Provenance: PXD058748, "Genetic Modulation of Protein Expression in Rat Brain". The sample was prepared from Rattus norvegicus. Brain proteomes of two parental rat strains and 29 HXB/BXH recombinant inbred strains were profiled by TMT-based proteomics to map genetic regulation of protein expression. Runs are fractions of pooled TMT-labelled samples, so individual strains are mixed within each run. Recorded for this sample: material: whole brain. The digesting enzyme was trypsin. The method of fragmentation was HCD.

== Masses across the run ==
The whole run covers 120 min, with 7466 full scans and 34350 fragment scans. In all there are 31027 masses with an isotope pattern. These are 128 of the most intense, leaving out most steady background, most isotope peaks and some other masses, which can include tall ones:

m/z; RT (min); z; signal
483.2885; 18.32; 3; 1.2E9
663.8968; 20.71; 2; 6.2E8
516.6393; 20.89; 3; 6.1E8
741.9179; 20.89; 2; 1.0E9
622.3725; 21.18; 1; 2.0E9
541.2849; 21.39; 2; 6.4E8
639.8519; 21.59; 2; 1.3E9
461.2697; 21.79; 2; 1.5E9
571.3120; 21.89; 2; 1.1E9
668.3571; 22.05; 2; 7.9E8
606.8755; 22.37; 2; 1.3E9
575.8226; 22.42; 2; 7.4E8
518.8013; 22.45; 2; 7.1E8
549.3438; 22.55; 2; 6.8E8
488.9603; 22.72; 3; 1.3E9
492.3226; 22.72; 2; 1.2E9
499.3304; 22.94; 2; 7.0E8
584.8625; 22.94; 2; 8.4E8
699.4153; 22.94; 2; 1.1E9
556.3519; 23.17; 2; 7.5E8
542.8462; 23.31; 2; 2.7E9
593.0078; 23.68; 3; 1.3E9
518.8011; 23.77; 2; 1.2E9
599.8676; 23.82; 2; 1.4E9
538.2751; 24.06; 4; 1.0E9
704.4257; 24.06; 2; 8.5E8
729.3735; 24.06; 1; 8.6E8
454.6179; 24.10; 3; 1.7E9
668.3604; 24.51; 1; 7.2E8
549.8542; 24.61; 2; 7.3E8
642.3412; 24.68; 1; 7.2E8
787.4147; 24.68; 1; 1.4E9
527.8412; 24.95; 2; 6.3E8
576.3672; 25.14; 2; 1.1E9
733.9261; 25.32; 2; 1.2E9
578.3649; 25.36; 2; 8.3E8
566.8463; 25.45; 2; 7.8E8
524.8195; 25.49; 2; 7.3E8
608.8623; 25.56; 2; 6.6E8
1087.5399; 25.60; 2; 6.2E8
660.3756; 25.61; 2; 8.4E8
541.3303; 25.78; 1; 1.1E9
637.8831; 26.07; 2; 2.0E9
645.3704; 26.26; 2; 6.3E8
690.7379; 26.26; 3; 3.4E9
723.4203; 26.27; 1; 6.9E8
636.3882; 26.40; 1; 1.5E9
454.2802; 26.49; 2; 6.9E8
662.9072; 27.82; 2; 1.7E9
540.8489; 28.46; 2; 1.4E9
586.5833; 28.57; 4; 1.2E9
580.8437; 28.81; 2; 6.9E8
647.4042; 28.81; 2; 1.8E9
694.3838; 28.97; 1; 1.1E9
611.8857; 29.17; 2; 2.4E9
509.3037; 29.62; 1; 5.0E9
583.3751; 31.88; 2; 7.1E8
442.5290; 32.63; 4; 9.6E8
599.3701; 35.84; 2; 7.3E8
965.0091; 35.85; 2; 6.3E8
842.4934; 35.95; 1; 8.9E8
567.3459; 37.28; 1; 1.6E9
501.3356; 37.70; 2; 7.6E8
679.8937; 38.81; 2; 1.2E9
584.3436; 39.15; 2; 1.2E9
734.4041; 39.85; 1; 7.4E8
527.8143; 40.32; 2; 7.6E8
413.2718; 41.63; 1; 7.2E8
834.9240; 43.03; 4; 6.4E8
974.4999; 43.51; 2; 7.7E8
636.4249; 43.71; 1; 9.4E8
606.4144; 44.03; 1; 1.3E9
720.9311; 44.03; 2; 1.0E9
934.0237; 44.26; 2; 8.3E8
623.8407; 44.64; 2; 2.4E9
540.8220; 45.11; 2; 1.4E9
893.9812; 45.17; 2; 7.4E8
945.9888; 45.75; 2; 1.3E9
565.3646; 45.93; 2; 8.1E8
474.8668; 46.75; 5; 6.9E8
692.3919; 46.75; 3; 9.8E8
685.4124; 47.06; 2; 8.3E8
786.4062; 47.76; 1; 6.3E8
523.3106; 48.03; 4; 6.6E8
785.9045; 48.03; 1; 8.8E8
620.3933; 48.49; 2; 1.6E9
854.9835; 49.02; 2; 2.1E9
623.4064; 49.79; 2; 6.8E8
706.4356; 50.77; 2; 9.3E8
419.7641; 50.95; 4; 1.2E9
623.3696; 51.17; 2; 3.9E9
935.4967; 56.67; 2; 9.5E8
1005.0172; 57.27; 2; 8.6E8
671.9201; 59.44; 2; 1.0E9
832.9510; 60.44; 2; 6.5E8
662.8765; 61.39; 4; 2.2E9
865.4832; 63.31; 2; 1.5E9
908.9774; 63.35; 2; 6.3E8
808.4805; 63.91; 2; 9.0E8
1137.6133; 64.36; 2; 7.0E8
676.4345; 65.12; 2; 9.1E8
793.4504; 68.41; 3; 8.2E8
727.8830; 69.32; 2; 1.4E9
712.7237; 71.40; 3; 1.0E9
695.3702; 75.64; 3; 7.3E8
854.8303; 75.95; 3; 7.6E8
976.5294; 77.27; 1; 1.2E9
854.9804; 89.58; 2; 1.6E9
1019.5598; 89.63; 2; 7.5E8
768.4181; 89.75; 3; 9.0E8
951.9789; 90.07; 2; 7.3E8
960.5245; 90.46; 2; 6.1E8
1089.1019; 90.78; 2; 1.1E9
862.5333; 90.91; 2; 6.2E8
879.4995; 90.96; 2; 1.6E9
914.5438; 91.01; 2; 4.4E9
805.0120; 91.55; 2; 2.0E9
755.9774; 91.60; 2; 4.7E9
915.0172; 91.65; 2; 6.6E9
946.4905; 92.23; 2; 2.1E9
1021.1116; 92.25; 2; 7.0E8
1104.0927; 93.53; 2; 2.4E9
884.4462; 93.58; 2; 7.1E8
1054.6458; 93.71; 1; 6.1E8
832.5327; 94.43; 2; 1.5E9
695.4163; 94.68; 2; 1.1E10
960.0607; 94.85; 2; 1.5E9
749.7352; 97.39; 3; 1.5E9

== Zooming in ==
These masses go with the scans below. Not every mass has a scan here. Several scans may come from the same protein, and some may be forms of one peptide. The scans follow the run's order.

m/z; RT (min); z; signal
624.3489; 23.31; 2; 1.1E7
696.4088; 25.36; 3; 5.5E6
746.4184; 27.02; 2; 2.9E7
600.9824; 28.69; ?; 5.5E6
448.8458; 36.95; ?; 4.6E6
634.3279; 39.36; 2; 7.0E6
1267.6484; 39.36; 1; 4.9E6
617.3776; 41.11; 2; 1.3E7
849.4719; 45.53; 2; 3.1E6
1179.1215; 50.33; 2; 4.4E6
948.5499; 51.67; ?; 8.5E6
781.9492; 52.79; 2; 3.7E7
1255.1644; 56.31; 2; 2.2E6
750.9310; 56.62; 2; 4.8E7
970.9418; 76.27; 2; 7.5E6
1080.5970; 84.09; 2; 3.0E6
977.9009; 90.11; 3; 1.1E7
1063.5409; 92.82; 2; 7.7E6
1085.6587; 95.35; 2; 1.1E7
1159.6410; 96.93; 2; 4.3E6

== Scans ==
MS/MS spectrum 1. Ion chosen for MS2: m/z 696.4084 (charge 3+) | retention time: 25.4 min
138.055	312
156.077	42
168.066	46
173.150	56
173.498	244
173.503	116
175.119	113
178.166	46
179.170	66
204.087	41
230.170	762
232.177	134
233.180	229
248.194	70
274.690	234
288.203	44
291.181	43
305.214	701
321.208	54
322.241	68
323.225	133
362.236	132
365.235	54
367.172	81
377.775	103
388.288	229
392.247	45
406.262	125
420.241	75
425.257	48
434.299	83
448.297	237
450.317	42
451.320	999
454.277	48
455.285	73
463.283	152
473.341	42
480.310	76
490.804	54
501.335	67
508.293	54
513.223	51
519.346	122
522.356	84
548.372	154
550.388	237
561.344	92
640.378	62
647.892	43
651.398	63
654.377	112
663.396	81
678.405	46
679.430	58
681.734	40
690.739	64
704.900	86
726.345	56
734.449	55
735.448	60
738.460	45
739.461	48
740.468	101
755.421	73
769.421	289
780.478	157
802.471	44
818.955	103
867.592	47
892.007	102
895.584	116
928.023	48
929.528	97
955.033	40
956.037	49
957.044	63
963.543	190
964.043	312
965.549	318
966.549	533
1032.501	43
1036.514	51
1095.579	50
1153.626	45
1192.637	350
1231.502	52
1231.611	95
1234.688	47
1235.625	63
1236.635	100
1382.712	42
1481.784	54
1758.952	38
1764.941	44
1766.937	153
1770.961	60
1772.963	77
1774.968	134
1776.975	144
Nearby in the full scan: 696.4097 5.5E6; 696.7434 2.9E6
First choice: (tmtpro)-GTK(tmtpro)PEGETEVK(tmtpro), 99%
From: Spermatid perinuclear RNA-binding protein (Strbp, A0ABK0M762)
Ion assignments: 451.32 -> y1+, 550.39 -> y2+, 679.43 -> y3+, 780.48 -> y4+, 966.55 -> y6+, 1095.58 -> y7+, 1192.64 -> y8+, 362.24 -> b1+, 463.28 -> b2+, 895.58 -> b3+, 448.30 -> b3++, 561.34 -> b5++, 654.38 -> b7++, 704.90 -> b8++, 769.42 -> b9++, 818.96 -> b10++, 867.59 -> a3+, 690.74 -> prec-NH3+++, 305.21 -> whole tag

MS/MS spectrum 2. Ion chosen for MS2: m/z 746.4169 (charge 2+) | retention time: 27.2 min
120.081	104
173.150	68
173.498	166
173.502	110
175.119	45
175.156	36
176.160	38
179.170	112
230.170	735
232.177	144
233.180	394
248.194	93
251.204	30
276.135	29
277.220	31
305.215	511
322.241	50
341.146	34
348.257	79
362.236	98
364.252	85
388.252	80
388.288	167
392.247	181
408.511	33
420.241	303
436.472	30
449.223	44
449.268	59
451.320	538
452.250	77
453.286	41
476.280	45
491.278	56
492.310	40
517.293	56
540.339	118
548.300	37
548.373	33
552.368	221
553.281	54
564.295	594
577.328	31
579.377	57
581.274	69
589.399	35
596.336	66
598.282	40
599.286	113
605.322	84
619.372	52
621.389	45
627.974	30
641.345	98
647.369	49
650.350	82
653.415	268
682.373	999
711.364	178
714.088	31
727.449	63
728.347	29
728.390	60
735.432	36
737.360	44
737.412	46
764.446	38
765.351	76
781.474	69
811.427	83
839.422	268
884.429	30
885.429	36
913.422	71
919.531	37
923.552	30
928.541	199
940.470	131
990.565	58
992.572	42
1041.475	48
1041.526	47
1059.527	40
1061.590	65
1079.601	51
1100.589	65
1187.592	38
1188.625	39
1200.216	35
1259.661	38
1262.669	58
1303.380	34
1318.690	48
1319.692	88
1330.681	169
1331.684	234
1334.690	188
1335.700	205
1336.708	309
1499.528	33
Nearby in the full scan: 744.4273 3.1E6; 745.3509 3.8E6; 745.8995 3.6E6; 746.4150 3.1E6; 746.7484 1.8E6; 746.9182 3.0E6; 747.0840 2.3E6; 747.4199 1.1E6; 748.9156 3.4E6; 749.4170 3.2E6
First choice: (tmtpro)-M(ox)STAQTTK(tmtpro), 40%
From: RCG39316 (rCG_39316, A6I6K8), if the peptide is right
Ion assignments: 451.32 -> y1+, 552.37 -> y2+, 653.42 -> y3+, 781.47 -> y4+, 452.25 -> b1+, 711.36 -> b4+, 839.42 -> b5+, 940.47 -> b6+, 1041.53 -> b7+, 764.45 -> y4-NH3+, 647.37 -> b4-CH4SO+, 811.43 -> a5+, 737.41 -> prec-H2O++, 305.22 -> whole tag

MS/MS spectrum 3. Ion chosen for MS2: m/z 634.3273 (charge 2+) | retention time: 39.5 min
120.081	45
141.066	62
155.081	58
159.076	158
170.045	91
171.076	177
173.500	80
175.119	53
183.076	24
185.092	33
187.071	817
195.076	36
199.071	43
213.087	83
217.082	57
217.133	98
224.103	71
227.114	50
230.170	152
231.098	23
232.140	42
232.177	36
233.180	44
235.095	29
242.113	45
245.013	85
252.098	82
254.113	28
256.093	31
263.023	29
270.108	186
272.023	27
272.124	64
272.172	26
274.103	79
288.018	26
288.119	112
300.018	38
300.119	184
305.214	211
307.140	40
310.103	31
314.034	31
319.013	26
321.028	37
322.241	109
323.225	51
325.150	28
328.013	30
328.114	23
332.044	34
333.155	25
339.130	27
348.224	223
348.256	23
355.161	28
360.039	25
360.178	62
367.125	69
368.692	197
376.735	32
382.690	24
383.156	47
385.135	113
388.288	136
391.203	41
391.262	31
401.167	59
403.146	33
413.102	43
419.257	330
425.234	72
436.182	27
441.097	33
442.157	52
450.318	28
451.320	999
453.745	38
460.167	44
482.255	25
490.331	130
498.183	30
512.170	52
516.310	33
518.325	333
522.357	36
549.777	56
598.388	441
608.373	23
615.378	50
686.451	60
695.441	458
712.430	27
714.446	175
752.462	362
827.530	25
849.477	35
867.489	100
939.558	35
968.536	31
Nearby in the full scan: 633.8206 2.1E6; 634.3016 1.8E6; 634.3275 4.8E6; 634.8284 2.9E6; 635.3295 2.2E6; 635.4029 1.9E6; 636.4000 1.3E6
First choice: (ac)-AGETDGPFK(tmtpro), 99%
From: Mannose-P-dolichol utilization defect 1 protein (Mpdu1, A6HFS6)
Ion assignments: 451.32 -> y1+, 598.39 -> y2+, 695.44 -> y3+, 752.46 -> y4+, 376.74 -> y4++, 867.49 -> y5+, 968.54 -> y6+, 171.08 -> b2+, 300.12 -> b3+, 401.17 -> b4+, 849.48 -> y5-H2O+, 383.16 -> b4-H2O+, 498.18 -> b5-H2O+, 272.12 -> a3+, 256.09 -> TDG-H2O internal, 270.11 -> DGP internal, 274.10 -> TDG internal, 288.12 -> GET internal, 403.15 -> GETD internal, 120.08 -> Imm-F, 305.21 -> whole tag

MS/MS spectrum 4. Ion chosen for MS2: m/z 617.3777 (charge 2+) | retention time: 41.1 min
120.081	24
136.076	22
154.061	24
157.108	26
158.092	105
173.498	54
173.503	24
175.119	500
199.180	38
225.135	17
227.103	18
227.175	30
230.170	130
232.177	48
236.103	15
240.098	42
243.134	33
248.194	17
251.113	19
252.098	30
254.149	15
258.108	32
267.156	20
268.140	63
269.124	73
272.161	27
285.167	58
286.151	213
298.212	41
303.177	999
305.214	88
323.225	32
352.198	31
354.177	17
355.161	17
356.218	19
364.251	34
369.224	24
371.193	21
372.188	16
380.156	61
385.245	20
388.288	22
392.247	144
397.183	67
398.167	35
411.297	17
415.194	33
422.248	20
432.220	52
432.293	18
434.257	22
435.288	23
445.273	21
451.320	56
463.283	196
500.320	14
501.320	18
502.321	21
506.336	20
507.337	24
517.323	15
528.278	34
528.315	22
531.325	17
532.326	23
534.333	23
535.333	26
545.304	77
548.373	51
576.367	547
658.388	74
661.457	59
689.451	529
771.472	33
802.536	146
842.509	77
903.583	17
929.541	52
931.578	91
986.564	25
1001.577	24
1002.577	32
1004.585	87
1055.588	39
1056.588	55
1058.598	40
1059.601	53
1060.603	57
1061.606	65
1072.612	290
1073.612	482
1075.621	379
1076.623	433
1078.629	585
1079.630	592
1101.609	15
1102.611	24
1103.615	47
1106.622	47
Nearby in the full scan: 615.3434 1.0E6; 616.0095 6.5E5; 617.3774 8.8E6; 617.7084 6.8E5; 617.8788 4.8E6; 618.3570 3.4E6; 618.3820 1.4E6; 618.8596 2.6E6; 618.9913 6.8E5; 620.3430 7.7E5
First choice: (tmtpro)-SALIIEQR, 99%
From: Protein Shroom2 (Shroom2, Q7TP36)
Ion assignments: 175.12 -> y1+, 303.18 -> y2+, 432.22 -> y3+, 545.30 -> y4+, 658.39 -> y5+, 771.47 -> y6+, 842.51 -> y7+, 392.25 -> b1+, 463.28 -> b2+, 576.37 -> b3+, 689.45 -> b4+, 802.54 -> b5+, 931.58 -> b6+, 157.11 -> y1-H2O+, 158.09 -> y1-NH3+, 285.17 -> y2-H2O+, 286.15 -> y2-NH3+, 415.19 -> y3-NH3+, 528.28 -> y4-NH3+, 445.27 -> b2-H2O+, 364.25 -> a1+, 435.29 -> a2+, 548.37 -> a3+, 661.46 -> a4+, 903.58 -> a6+, 199.18 -> LI-CO internal, 227.18 -> LI internal, 240.10 -> EQ-H2O internal, 243.13 -> IE internal, 258.11 -> EQ internal, 298.21 -> ALI internal, 356.22 -> IIE internal, 371.19 -> IEQ internal, 411.30 -> ALII internal, 305.21 -> whole tag

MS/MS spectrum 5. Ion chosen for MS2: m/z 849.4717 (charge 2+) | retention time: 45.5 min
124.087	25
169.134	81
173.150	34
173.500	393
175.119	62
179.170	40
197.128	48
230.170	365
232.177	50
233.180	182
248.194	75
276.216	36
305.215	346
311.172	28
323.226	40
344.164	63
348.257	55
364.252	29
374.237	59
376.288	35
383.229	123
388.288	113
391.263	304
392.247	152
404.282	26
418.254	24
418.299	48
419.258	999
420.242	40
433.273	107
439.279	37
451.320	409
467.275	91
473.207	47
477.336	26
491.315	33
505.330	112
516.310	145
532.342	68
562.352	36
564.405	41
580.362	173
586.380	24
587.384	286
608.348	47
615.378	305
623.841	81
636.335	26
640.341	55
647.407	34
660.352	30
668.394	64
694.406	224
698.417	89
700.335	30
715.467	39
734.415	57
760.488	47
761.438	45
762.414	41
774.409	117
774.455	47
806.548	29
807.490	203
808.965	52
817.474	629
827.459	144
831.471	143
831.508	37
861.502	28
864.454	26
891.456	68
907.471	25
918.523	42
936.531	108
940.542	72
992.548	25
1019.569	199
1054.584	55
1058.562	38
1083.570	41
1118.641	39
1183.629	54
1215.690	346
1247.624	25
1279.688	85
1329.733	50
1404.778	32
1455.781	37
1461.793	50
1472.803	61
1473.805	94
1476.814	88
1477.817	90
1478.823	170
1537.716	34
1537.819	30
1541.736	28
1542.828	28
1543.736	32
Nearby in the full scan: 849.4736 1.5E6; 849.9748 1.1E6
First choice: (tmtpro)-NPVM(ox)ELNEK(tmtpro), 99%
From: Spermatid perinuclear RNA-binding protein (Strbp, A0ABK0M762)
Ion assignments: 451.32 -> y1+, 580.36 -> y2+, 694.41 -> y3+, 807.49 -> y4+, 936.53 -> y5+, 1083.57 -> y6+, 1279.69 -> y8+, 419.26 -> b1+, 516.31 -> b2+, 615.38 -> b3+, 762.41 -> b4+, 891.46 -> b5+, 1247.62 -> b8+, 562.35 -> y2-H2O+, 918.52 -> y5-H2O+, 1019.57 -> y6-CH4SO+, 1118.64 -> y7-CH4SO+, 1215.69 -> y8-CH4SO+, 698.42 -> b4-CH4SO+, 827.46 -> b5-CH4SO+, 940.54 -> b6-CH4SO+, 1054.58 -> b7-CH4SO+, 1183.63 -> b8-CH4SO+, 391.26 -> a1+, 587.38 -> a3+, 734.42 -> a4+, 817.47 -> prec-CH4SO++, 344.16 -> PVM(ox) internal, 473.21 -> PVM(ox)E internal, 700.34 -> PVM(ox)ELN internal, 305.22 -> whole tag

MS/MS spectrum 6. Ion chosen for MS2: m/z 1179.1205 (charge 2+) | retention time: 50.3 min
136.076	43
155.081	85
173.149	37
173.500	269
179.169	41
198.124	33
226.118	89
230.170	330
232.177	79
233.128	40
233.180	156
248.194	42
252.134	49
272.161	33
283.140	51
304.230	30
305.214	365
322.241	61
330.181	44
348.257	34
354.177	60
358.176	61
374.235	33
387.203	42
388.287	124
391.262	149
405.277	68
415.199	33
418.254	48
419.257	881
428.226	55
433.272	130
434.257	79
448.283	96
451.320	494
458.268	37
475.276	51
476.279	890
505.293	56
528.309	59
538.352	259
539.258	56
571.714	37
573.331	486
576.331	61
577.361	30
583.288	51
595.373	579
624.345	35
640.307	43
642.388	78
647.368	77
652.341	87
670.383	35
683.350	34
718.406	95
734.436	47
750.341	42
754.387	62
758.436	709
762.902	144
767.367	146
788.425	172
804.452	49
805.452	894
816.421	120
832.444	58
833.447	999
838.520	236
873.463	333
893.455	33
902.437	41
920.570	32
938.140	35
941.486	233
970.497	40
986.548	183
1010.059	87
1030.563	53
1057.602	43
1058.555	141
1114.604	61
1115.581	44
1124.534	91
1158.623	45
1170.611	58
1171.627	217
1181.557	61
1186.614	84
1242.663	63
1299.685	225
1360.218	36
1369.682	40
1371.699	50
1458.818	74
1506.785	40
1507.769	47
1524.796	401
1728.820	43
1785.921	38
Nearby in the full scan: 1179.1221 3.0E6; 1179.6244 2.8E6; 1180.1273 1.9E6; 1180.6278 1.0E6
First choice: (tmtpro)-NGPPYPQGAGQLDYGSK(tmtpro), 99%
From: Rho GTPase activating protein 32 (Arhgap32, A0ABK0LN08)
Ion assignments: 451.32 -> y1+, 538.35 -> y2+, 595.37 -> y3+, 758.44 -> y4+, 873.46 -> y5+, 986.55 -> y6+, 1114.60 -> y7+, 1171.63 -> y8+, 1242.66 -> y9+, 1299.69 -> y10+, 1524.80 -> y12+, 762.90 -> y12++, 941.49 -> y15++, 419.26 -> b1+, 476.28 -> b2+, 573.33 -> b3+, 670.38 -> b4+, 833.45 -> b5+, 1058.56 -> b7+, 1115.58 -> b8+, 1186.61 -> b9+, 1371.70 -> b11+, 577.36 -> y3-H2O+, 1506.79 -> y12-H2O+, 1507.77 -> y12-NH3+, 754.39 -> y12-NH3++, 458.27 -> b2-H2O+, 816.42 -> b5-NH3+, 391.26 -> a1+, 448.28 -> a2+, 642.39 -> a4+, 805.45 -> a5+, 1030.56 -> a7+, 1158.62 -> a9+, 1170.61 -> prec-NH3++, 155.08 -> GP internal, 198.12 -> PQ-CO internal, 226.12 -> PQ internal, 252.13 -> GPP internal, 283.14 -> PQG internal, 354.18 -> PQGA internal, 358.18 -> PPY internal, 415.20 -> GPPY internal, 539.26 -> PQGAGQ internal, 583.29 -> PPYPQ internal, 640.31 -> PPYPQG internal, 136.08 -> Imm-Y, 305.21 -> whole tag

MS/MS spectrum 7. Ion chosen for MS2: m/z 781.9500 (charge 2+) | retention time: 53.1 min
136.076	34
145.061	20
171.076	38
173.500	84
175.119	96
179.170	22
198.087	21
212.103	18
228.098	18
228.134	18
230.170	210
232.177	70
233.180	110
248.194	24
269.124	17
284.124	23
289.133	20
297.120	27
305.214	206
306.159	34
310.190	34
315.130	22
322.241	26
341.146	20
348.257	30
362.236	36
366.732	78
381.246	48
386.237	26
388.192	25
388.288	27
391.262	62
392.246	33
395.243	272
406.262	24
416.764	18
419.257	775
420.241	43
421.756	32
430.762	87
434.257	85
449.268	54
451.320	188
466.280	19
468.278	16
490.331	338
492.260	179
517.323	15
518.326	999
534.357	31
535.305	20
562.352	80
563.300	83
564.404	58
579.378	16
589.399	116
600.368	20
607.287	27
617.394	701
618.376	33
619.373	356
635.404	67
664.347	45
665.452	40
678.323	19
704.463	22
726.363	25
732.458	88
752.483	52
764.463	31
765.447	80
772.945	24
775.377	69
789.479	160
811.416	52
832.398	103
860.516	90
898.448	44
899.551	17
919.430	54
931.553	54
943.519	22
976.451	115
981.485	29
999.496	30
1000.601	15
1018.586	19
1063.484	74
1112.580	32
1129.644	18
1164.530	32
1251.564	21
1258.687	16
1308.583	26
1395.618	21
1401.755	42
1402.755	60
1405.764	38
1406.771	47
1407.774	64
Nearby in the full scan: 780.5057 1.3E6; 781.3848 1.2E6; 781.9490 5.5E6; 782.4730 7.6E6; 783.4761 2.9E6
First choice: (tmtpro)-EETFSTLK(tmtpro), 90%
From: RAB22A, member RAS oncogene family (Predicted), isoform CRA_b (Rab22a, A0A9K3Y893)
Ion assignments: 451.32 -> y1+, 564.40 -> y2+, 665.45 -> y3+, 752.48 -> y4+, 899.55 -> y5+, 1000.60 -> y6+, 1129.64 -> y7+, 434.26 -> b1+, 563.30 -> b2+, 664.35 -> b3+, 811.42 -> b4+, 898.45 -> b5+, 999.50 -> b6+, 1112.58 -> b7+, 981.49 -> b6-H2O+, 406.26 -> a1+, 535.31 -> a2+, 772.95 -> prec-H2O++, 305.21 -> whole tag

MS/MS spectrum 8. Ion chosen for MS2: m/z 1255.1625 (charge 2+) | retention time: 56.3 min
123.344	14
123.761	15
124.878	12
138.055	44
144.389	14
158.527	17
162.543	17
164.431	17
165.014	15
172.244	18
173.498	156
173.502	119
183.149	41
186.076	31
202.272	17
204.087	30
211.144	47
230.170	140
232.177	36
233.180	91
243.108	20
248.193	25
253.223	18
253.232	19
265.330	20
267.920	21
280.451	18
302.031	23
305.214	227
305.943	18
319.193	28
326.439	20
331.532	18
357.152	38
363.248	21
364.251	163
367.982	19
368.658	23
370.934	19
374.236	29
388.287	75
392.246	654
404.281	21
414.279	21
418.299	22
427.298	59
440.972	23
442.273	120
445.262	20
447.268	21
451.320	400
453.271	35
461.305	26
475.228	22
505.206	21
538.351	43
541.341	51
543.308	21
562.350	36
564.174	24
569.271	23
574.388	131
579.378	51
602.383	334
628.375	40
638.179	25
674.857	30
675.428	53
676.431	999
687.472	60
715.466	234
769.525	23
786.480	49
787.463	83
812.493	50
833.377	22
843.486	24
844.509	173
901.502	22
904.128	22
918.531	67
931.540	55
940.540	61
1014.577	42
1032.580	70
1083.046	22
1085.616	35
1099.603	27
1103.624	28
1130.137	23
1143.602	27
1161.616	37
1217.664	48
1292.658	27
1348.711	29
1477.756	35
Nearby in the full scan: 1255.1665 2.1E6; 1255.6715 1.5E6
First choice: (tmtpro)-SPLIESTANMENNQPQK(tmtpro), 99%
From: Protein phosphatase 1 regulatory subunit 12A (Ppp1r12a, Q10728)
Ion assignments: 451.32 -> y1+, 579.38 -> y2+, 676.43 -> y3+, 918.53 -> y5+, 1161.62 -> y7+, 1292.66 -> y8+, 392.25 -> b1+, 602.38 -> b3+, 715.47 -> b4+, 844.51 -> b5+, 931.54 -> b6+, 1032.58 -> b7+, 1103.62 -> b8+, 1217.66 -> b9+, 1348.71 -> b10+, 1477.76 -> b11+, 562.35 -> y2-NH3+, 786.48 -> y4-H2O+, 787.46 -> y4-NH3+, 901.50 -> y5-NH3+, 1143.60 -> y7-H2O+, 1014.58 -> b7-H2O+, 1085.62 -> b8-H2O+, 364.25 -> a1+, 461.31 -> a2+, 574.39 -> a3+, 687.47 -> a4+, 183.15 -> PL-CO internal, 211.14 -> PL internal, 243.11 -> NQ internal, 357.15 -> NNQ internal, 453.27 -> PLIE internal, 305.21 -> whole tag

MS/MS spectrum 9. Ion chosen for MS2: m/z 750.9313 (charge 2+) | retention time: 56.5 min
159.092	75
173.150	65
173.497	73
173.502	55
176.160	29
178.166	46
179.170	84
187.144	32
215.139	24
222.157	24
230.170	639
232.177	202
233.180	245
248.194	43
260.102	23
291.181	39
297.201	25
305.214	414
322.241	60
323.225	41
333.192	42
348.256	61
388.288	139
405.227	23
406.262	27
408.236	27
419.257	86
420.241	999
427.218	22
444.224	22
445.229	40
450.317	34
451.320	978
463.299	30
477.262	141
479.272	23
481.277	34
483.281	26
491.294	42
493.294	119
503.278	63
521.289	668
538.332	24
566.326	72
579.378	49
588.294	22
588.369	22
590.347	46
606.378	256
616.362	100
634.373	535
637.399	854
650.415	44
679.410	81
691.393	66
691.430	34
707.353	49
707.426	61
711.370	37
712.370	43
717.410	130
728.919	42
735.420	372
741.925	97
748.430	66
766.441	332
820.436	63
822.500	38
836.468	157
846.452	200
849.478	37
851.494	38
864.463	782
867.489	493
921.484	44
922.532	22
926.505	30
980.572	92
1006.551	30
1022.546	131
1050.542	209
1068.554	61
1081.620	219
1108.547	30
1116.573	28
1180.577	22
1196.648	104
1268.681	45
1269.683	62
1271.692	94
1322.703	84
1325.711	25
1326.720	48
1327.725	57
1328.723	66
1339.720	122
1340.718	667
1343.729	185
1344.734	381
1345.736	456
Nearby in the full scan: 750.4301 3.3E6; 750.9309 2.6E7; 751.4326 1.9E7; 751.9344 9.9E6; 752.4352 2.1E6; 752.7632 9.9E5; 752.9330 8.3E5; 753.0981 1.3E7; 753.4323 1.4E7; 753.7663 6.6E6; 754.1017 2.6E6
First choice: (tmtpro)-DTITEWK(tmtpro), 90% / (tmtpro)-DTLTEWK(tmtpro), 10%
From: Alpha-1-macroglobulin (A1m, Q63041) (or a close relative)
Ion assignments, taking the likeliest candidate: 451.32 -> y1+, 637.40 -> y2+, 766.44 -> y3+, 867.49 -> y4+, 980.57 -> y5+, 1081.62 -> y6+, 420.24 -> b1+, 521.29 -> b2+, 634.37 -> b3+, 735.42 -> b4+, 864.46 -> b5+, 1050.54 -> b6+, 748.43 -> y3-H2O+, 849.48 -> y4-H2O+, 503.28 -> b2-H2O+, 616.36 -> b3-H2O+, 717.41 -> b4-H2O+, 846.45 -> b5-H2O+, 493.29 -> a2+, 606.38 -> a3+, 707.43 -> a4+, 836.47 -> a5+, 1022.55 -> a6+, 741.93 -> prec-H2O++, 187.14 -> TI-CO internal, 215.14 -> TI internal, 445.23 -> TITE internal, 159.09 -> Imm-W, 305.21 -> whole tag

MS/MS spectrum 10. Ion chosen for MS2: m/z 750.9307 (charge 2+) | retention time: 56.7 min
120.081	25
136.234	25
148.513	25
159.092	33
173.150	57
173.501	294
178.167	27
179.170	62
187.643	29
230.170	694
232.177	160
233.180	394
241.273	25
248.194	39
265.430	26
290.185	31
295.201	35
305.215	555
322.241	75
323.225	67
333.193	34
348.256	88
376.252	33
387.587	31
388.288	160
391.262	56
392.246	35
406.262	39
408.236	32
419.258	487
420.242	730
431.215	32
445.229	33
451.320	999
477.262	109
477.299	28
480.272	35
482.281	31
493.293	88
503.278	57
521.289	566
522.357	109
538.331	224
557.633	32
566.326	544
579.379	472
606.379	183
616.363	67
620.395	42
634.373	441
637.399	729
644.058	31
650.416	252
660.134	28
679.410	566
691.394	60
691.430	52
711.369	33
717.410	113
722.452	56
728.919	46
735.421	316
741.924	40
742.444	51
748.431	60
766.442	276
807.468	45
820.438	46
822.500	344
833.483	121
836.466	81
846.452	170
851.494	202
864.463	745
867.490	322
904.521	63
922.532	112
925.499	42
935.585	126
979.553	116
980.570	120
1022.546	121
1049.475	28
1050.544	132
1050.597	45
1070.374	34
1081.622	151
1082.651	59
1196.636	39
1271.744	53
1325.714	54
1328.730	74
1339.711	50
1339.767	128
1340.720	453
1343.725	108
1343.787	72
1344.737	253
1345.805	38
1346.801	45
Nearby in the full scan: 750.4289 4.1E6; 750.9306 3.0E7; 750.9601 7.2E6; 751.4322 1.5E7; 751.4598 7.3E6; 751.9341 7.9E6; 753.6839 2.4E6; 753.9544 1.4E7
The same precursor as scan 9 and at about the same time. Shared peaks include that scan's b5+, b6+, y1+, y2+, y3+, y4+, y5+ and y6+.
First choice: (tmtpro)-DTITEWK(tmtpro), 90% / (tmtpro)-DTLTEWK(tmtpro), 10%
From: Alpha-1-macroglobulin (A1m, Q63041) (or a close relative)
Ion assignments, taking the likeliest candidate: 451.32 -> y1+, 637.40 -> y2+, 766.44 -> y3+, 867.49 -> y4+, 980.57 -> y5+, 1081.62 -> y6+, 420.24 -> b1+, 521.29 -> b2+, 634.37 -> b3+, 735.42 -> b4+, 864.46 -> b5+, 1050.54 -> b6+, 748.43 -> y3-H2O+, 482.28 -> y5-NH3++, 503.28 -> b2-H2O+, 616.36 -> b3-H2O+, 717.41 -> b4-H2O+, 846.45 -> b5-H2O+, 392.25 -> a1+, 493.29 -> a2+, 606.38 -> a3+, 836.47 -> a5+, 1022.55 -> a6+, 741.92 -> prec-H2O++, 445.23 -> TITE internal, 159.09 -> Imm-W, 305.22 -> whole tag

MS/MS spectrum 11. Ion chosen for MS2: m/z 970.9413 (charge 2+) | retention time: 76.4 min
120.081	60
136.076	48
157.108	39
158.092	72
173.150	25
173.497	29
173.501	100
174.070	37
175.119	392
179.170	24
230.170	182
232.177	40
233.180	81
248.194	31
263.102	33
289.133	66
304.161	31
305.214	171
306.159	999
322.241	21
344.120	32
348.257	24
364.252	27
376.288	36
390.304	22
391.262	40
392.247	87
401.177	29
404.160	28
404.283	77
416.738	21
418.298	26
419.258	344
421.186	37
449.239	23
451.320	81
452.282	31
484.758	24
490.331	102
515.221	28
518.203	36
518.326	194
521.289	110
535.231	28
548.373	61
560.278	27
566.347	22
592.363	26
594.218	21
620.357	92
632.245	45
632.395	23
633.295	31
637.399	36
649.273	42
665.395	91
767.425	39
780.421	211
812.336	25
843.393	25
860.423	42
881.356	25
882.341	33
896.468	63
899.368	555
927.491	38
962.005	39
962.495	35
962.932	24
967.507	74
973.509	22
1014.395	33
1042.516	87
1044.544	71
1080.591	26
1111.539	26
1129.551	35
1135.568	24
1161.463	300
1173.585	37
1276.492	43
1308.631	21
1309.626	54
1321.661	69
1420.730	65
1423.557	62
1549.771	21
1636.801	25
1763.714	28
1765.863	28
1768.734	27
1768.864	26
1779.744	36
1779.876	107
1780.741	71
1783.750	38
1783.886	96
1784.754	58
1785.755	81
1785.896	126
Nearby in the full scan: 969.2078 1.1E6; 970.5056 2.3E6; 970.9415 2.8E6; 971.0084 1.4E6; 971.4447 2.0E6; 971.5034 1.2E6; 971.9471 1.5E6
First choice: (tmtpro)-NVFDFDSYNNDMR, 99%
From: von Willebrand factor A domain-containing protein 8 (Vwa8, A0A0G2K3W1)
Ion assignments: 175.12 -> y1+, 306.16 -> y2+, 421.19 -> y3+, 535.23 -> y4+, 649.27 -> y5+, 812.34 -> y6+, 899.37 -> y7+, 1014.40 -> y8+, 1161.46 -> y9+, 1276.49 -> y10+, 1423.56 -> y11+, 419.26 -> b1+, 518.33 -> b2+, 665.40 -> b3+, 780.42 -> b4+, 927.49 -> b5+, 1042.52 -> b6+, 1129.55 -> b7+, 157.11 -> y1-H2O+, 158.09 -> y1-NH3+, 289.13 -> y2-NH3+, 404.16 -> y3-NH3+, 518.20 -> y4-NH3+, 632.25 -> y5-NH3+, 881.36 -> y7-H2O+, 882.34 -> y7-NH3+, 1111.54 -> b7-H2O+, 391.26 -> a1+, 490.33 -> a2+, 637.40 -> a3+, 263.10 -> FD internal, 344.12 -> NND internal, 120.08 -> Imm-F, 136.08 -> Imm-Y, 305.21 -> whole tag

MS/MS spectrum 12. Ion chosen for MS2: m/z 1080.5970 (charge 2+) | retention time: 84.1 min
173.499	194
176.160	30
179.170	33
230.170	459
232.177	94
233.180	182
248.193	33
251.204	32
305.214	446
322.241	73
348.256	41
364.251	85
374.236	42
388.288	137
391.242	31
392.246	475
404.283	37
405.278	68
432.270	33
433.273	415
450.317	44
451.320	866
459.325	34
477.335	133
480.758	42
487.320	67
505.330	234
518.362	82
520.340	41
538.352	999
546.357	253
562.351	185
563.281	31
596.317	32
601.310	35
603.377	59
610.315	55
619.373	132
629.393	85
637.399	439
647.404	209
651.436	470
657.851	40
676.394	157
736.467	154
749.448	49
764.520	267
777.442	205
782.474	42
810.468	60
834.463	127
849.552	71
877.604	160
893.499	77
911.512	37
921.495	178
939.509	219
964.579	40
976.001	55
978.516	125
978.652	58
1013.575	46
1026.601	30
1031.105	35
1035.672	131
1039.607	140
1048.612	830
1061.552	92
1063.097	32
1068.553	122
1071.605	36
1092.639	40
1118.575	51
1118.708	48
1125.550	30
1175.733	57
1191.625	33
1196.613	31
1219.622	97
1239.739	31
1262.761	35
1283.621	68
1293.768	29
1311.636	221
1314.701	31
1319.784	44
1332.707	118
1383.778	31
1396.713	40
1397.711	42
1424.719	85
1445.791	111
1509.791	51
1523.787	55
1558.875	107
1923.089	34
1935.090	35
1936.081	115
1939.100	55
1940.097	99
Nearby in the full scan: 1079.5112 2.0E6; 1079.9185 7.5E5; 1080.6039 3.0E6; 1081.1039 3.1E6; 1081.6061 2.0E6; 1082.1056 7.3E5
First choice: (tmtpro)-QLTYEEQDLVWK(tmtpro), 99%
From: Phosphatidylinositol 3-kinase catalytic subunit type 3 (Pik3c3, O88763)
Ion assignments: 451.32 -> y1+, 637.40 -> y2+, 736.47 -> y3+, 849.55 -> y4+, 964.58 -> y5+, 1092.64 -> y6+, 433.27 -> b1+, 546.36 -> b2+, 647.40 -> b3+, 810.47 -> b4+, 939.51 -> b5+, 1068.55 -> b6+, 1196.61 -> b7+, 1311.64 -> b8+, 1424.72 -> b9+, 1523.79 -> b10+, 1332.71 -> y8-H2O+, 629.39 -> b3-H2O+, 921.50 -> b5-H2O+, 405.28 -> a1+, 518.36 -> a2+, 782.47 -> a4+, 911.51 -> a5+, 305.21 -> whole tag

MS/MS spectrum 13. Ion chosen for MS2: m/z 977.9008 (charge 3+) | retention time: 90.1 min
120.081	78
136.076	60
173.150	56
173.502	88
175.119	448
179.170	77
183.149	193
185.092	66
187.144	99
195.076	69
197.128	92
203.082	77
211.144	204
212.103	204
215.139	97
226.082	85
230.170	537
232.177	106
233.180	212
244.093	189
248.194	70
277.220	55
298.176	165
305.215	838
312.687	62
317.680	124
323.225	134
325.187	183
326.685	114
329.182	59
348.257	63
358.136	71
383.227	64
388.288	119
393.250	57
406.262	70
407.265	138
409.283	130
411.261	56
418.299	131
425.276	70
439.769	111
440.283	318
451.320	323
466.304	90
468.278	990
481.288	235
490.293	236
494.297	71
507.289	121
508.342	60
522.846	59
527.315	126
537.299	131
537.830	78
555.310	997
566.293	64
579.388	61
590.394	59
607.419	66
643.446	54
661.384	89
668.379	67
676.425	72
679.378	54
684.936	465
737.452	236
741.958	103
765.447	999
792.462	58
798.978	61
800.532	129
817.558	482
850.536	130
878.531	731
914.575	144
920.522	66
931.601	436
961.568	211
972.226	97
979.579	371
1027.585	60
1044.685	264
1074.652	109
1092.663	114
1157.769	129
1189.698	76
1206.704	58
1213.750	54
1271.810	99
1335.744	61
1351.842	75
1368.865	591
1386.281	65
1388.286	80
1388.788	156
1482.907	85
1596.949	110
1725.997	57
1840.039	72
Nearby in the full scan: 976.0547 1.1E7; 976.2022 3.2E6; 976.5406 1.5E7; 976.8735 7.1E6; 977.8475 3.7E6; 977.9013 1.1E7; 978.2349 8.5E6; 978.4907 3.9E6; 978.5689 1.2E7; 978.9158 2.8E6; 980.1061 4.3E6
First choice: (tmtpro)-YSPLITINENNPNLINPIK(tmtpro)R, 99%
From: NADH-ubiquinone oxidoreductase chain 5 (Mt-nd5, P11661)
Ion assignments: 175.12 -> y1+, 607.42 -> y2+, 817.56 -> y4+, 409.28 -> y4++, 931.60 -> y5+, 466.30 -> y5++, 1044.69 -> y6+, 522.85 -> y6++, 1157.77 -> y7+, 579.39 -> y7++, 1271.81 -> y8+, 1368.87 -> y9+, 684.94 -> y9++, 1482.91 -> y10+, 741.96 -> y10++, 1596.95 -> y11+, 798.98 -> y11++, 1726.00 -> y12+, 1840.04 -> y13+, 920.52 -> y13++, 1027.59 -> y15++, 468.28 -> b1+, 555.31 -> b2+, 765.45 -> b4+, 878.53 -> b5+, 979.58 -> b6+, 1092.66 -> b7+, 1206.70 -> b8+, 1335.74 -> b9+, 590.39 -> y2-NH3+, 800.53 -> y4-NH3+, 914.58 -> y5-NH3+, 1351.84 -> y9-NH3+, 676.43 -> y9-NH3++, 537.30 -> b2-H2O+, 961.57 -> b6-H2O+, 1074.65 -> b7-H2O+, 440.28 -> a1+, 527.32 -> a2+, 737.45 -> a4+, 850.54 -> a5+, 972.23 -> prec-NH3+++, 183.15 -> PL-CO internal, 185.09 -> SP internal, 187.14 -> IT-CO internal, 197.13 -> IT-H2O internal, 211.14 -> PL internal, 212.10 -> NP internal, 215.14 -> IT internal, 226.08 -> NE-H2O internal, 244.09 -> NE internal, 298.18 -> SPL internal, 325.19 -> PNL internal, 329.18 -> TIN internal, 358.14 -> NEN internal, 411.26 -> SPLI internal, 425.28 -> PLIT internal, 643.45 -> PIK(tmtpro) internal, 136.08 -> Imm-Y, 305.22 -> whole tag

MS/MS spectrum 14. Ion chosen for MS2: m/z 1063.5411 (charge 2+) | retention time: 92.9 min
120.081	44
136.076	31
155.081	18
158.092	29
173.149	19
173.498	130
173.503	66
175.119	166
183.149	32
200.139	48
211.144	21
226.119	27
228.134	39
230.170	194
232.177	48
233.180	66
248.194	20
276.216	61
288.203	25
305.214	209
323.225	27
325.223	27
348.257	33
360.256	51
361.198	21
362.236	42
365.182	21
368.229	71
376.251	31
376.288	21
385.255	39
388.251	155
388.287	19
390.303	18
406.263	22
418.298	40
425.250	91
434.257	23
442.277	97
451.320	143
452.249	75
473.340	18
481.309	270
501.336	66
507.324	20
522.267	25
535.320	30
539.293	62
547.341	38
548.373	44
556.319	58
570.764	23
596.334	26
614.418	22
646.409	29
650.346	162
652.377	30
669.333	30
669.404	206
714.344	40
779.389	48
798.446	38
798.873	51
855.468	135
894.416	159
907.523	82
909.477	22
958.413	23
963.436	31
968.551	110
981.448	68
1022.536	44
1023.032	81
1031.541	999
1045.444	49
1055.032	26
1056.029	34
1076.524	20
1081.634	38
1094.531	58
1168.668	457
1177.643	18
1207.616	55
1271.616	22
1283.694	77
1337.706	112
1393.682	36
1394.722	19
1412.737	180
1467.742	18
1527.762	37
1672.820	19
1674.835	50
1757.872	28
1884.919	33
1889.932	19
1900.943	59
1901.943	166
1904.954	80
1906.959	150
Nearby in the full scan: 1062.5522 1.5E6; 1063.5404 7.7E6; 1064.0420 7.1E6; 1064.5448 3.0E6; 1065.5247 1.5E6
First choice: (tmtpro)-M(ox)FDEDSILGELNGPLR, 99%
From: Potassium/sodium hyperpolarization-activated cyclic nucleotide-gated channel 2 (Hcn2, Q9JKA9)
Ion assignments: 175.12 -> y1+, 288.20 -> y2+, 385.26 -> y3+, 442.28 -> y4+, 556.32 -> y5+, 669.40 -> y6+, 798.45 -> y7+, 855.47 -> y8+, 968.55 -> y9+, 1081.63 -> y10+, 1168.67 -> y11+, 1283.69 -> y12+, 1412.74 -> y13+, 1527.76 -> y14+, 1674.84 -> y15+, 452.25 -> b1+, 714.34 -> b3+, 958.41 -> b5+, 1045.44 -> b6+, 1271.62 -> b8+, 158.09 -> y1-NH3+, 368.23 -> y3-NH3+, 425.25 -> y4-NH3+, 539.29 -> y5-NH3+, 652.38 -> y6-NH3+, 1394.72 -> y13-H2O+, 535.32 -> b2-CH4SO+, 650.35 -> b3-CH4SO+, 779.39 -> b4-CH4SO+, 894.42 -> b5-CH4SO+, 981.45 -> b6-CH4SO+, 1094.53 -> b7-CH4SO+, 1207.62 -> b8-CH4SO+, 1393.68 -> b10-CH4SO+, 1031.54 -> prec-CH4SO++, 1055.03 -> prec-NH3++, 120.08 -> Imm-F, 305.21 -> whole tag

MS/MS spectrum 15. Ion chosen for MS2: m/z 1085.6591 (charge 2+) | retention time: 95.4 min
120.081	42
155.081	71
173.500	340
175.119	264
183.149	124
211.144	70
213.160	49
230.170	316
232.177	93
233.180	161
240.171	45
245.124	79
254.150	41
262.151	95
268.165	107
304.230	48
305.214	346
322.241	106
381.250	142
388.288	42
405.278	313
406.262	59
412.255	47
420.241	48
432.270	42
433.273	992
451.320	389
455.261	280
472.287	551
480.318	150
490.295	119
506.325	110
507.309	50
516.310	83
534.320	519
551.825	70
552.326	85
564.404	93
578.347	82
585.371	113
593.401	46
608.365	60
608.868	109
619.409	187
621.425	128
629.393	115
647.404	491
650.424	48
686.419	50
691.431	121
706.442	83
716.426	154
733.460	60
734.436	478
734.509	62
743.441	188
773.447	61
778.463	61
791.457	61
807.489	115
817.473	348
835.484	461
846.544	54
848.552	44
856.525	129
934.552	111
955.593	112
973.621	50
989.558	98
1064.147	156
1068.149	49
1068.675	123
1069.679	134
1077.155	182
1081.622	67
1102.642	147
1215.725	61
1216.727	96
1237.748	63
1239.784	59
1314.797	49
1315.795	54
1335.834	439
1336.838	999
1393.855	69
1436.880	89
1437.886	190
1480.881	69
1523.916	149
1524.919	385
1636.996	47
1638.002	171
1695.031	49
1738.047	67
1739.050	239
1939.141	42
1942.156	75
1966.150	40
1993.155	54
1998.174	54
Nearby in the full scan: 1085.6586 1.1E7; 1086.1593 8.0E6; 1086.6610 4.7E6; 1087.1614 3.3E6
First choice: (tmtpro)-QTLSTPGIIVLGTIPISR, 99%
From: Nucleoside-triphosphatase, cancer-related (Ntpcr, A0A8I6GIM3)
Ion assignments: 175.12 -> y1+, 262.15 -> y2+, 472.29 -> y4+, 585.37 -> y5+, 686.42 -> y6+, 743.44 -> y7+, 856.53 -> y8+, 955.59 -> y9+, 1068.68 -> y10+, 1335.83 -> y13+, 1436.88 -> y14+, 1523.92 -> y15+, 1637.00 -> y16+, 1738.05 -> y17+, 433.27 -> b1+, 534.32 -> b2+, 647.40 -> b3+, 734.44 -> b4+, 835.48 -> b5+, 989.56 -> b7+, 1102.64 -> b8+, 1215.73 -> b9+, 1314.80 -> b10+, 245.12 -> y2-NH3+, 455.26 -> y4-NH3+, 516.31 -> b2-H2O+, 629.39 -> b3-H2O+, 716.43 -> b4-H2O+, 817.47 -> b5-H2O+, 405.28 -> a1+, 506.33 -> a2+, 619.41 -> a3+, 706.44 -> a4+, 807.49 -> a5+, 1077.16 -> prec-NH3++, 155.08 -> PG internal, 183.15 -> IP-CO internal, 211.14 -> IP internal, 213.16 -> IV internal, 268.17 -> PGI internal, 381.25 -> PGII internal, 480.32 -> PGIIV internal, 593.40 -> PGIIVL internal, 305.21 -> whole tag, 1069.68 -> y10+ isotope, 1315.80 -> b10+ isotope

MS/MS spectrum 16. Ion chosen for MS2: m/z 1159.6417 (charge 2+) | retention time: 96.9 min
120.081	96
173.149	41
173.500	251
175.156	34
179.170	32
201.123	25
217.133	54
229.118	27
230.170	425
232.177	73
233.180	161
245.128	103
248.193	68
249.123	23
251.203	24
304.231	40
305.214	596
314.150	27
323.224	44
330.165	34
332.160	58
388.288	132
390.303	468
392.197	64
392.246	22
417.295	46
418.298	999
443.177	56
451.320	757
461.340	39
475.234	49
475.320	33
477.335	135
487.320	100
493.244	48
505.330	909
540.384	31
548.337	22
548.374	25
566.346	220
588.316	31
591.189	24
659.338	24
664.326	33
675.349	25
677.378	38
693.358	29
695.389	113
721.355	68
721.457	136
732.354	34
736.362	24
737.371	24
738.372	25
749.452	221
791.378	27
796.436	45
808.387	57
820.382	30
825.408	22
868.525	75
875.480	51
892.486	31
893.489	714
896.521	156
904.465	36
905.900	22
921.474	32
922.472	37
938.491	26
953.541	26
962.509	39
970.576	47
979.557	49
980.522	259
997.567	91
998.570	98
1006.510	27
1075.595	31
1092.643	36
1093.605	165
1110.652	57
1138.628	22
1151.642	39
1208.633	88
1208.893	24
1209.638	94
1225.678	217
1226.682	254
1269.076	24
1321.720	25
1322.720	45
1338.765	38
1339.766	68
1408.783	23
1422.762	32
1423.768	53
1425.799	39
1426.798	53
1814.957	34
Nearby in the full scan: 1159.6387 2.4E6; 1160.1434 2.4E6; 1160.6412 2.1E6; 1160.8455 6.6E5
First choice: (tmtpro)-LSPFFTLDLSPTEDK(tmtpro), 99%
From: Rho GTPase activating protein 32 (Arhgap32, A0ABK0LN08)
Ion assignments: 451.32 -> y1+, 566.35 -> y2+, 695.39 -> y3+, 796.44 -> y4+, 893.49 -> y5+, 980.52 -> y6+, 1093.61 -> y7+, 1208.63 -> y8+, 1321.72 -> y9+, 1422.76 -> y10+, 418.30 -> b1+, 505.33 -> b2+, 749.45 -> b4+, 896.52 -> b5+, 997.57 -> b6+, 1110.65 -> b7+, 1225.68 -> b8+, 1338.77 -> b9+, 1425.80 -> b10+, 548.34 -> y2-H2O+, 677.38 -> y3-H2O+, 875.48 -> y5-H2O+, 962.51 -> y6-H2O+, 1075.60 -> y7-H2O+, 487.32 -> b2-H2O+, 979.56 -> b6-H2O+, 1092.64 -> b7-H2O+, 390.30 -> a1+, 477.34 -> a2+, 721.46 -> a4+, 868.53 -> a5+, 201.12 -> LS internal, 217.13 -> PF-CO internal, 229.12 -> LD internal, 245.13 -> PF internal, 249.12 -> FT internal, 314.15 -> SPF-H2O internal, 330.17 -> TLD internal, 332.16 -> SPF internal, 392.20 -> PFF internal, 443.18 -> PTED internal, 493.24 -> PFFT internal, 721.36 -> PFFTLD internal, 120.08 -> Imm-F, 305.21 -> whole tag, 998.57 -> b6+ isotope, 1209.64 -> y8+ isotope, 1226.68 -> b8+ isotope, 1423.77 -> y10+ isotope, 1426.80 -> b10+ isotope

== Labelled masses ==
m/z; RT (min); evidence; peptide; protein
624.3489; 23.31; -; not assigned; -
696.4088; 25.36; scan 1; (tmtpro)-GTK(tmtpro)PEGETEVK(tmtpro); Strbp
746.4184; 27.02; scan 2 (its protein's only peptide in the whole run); (tmtpro)-M(ox)STAQTTK(tmtpro) (only a guess); RCG39316 (A6I6K8), if the peptide is right (rests on one peptide)
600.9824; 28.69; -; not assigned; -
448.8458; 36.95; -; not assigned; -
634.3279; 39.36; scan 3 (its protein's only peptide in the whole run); (ac)-AGETDGPFK(tmtpro); Mpdu1 (rests on one peptide)
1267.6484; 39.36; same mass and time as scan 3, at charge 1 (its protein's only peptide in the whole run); (ac)-AGETDGPFK(tmtpro); Mpdu1 (rests on one peptide)
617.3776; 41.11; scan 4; (tmtpro)-SALIIEQR; Shroom2
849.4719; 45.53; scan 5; (tmtpro)-NPVM(ox)ELNEK(tmtpro); Strbp
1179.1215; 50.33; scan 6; (tmtpro)-NGPPYPQGAGQLDYGSK(tmtpro); Arhgap32
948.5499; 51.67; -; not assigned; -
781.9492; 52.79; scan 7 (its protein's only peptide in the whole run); (tmtpro)-EETFSTLK(tmtpro); Rab22a (rests on one peptide)
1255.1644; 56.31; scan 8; (tmtpro)-SPLIESTANMENNQPQK(tmtpro); Ppp1r12a
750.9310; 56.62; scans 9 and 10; (tmtpro)-DTITEWK(tmtpro); A1m (or a close relative)
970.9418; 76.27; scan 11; (tmtpro)-NVFDFDSYNNDMR; Vwa8
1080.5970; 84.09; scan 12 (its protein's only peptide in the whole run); (tmtpro)-QLTYEEQDLVWK(tmtpro); Pik3c3 (rests on one peptide)
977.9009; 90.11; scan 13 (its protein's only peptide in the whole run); (tmtpro)-YSPLITINENNPNLINPIK(tmtpro)R; Mt-nd5 (rests on one peptide)
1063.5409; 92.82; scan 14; (tmtpro)-M(ox)FDEDSILGELNGPLR; Hcn2
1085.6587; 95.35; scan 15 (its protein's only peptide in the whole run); (tmtpro)-QTLSTPGIIVLGTIPISR; Ntpcr (rests on one peptide)
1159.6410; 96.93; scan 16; (tmtpro)-LSPFFTLDLSPTEDK(tmtpro); Arhgap32

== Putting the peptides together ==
- Scans 1 and 5: 2 peptides of Spermatid perinuclear RNA-binding protein (Strbp, A0ABK0M762). These scans cover residues 55-65 and 550-558 of its 709 residues.
- Scans 6 and 16: 2 peptides of Rho GTPase activating protein 32 (Arhgap32, A0ABK0LN08). These scans cover residues 887-901 and 1919-1935 of its 2112 residues.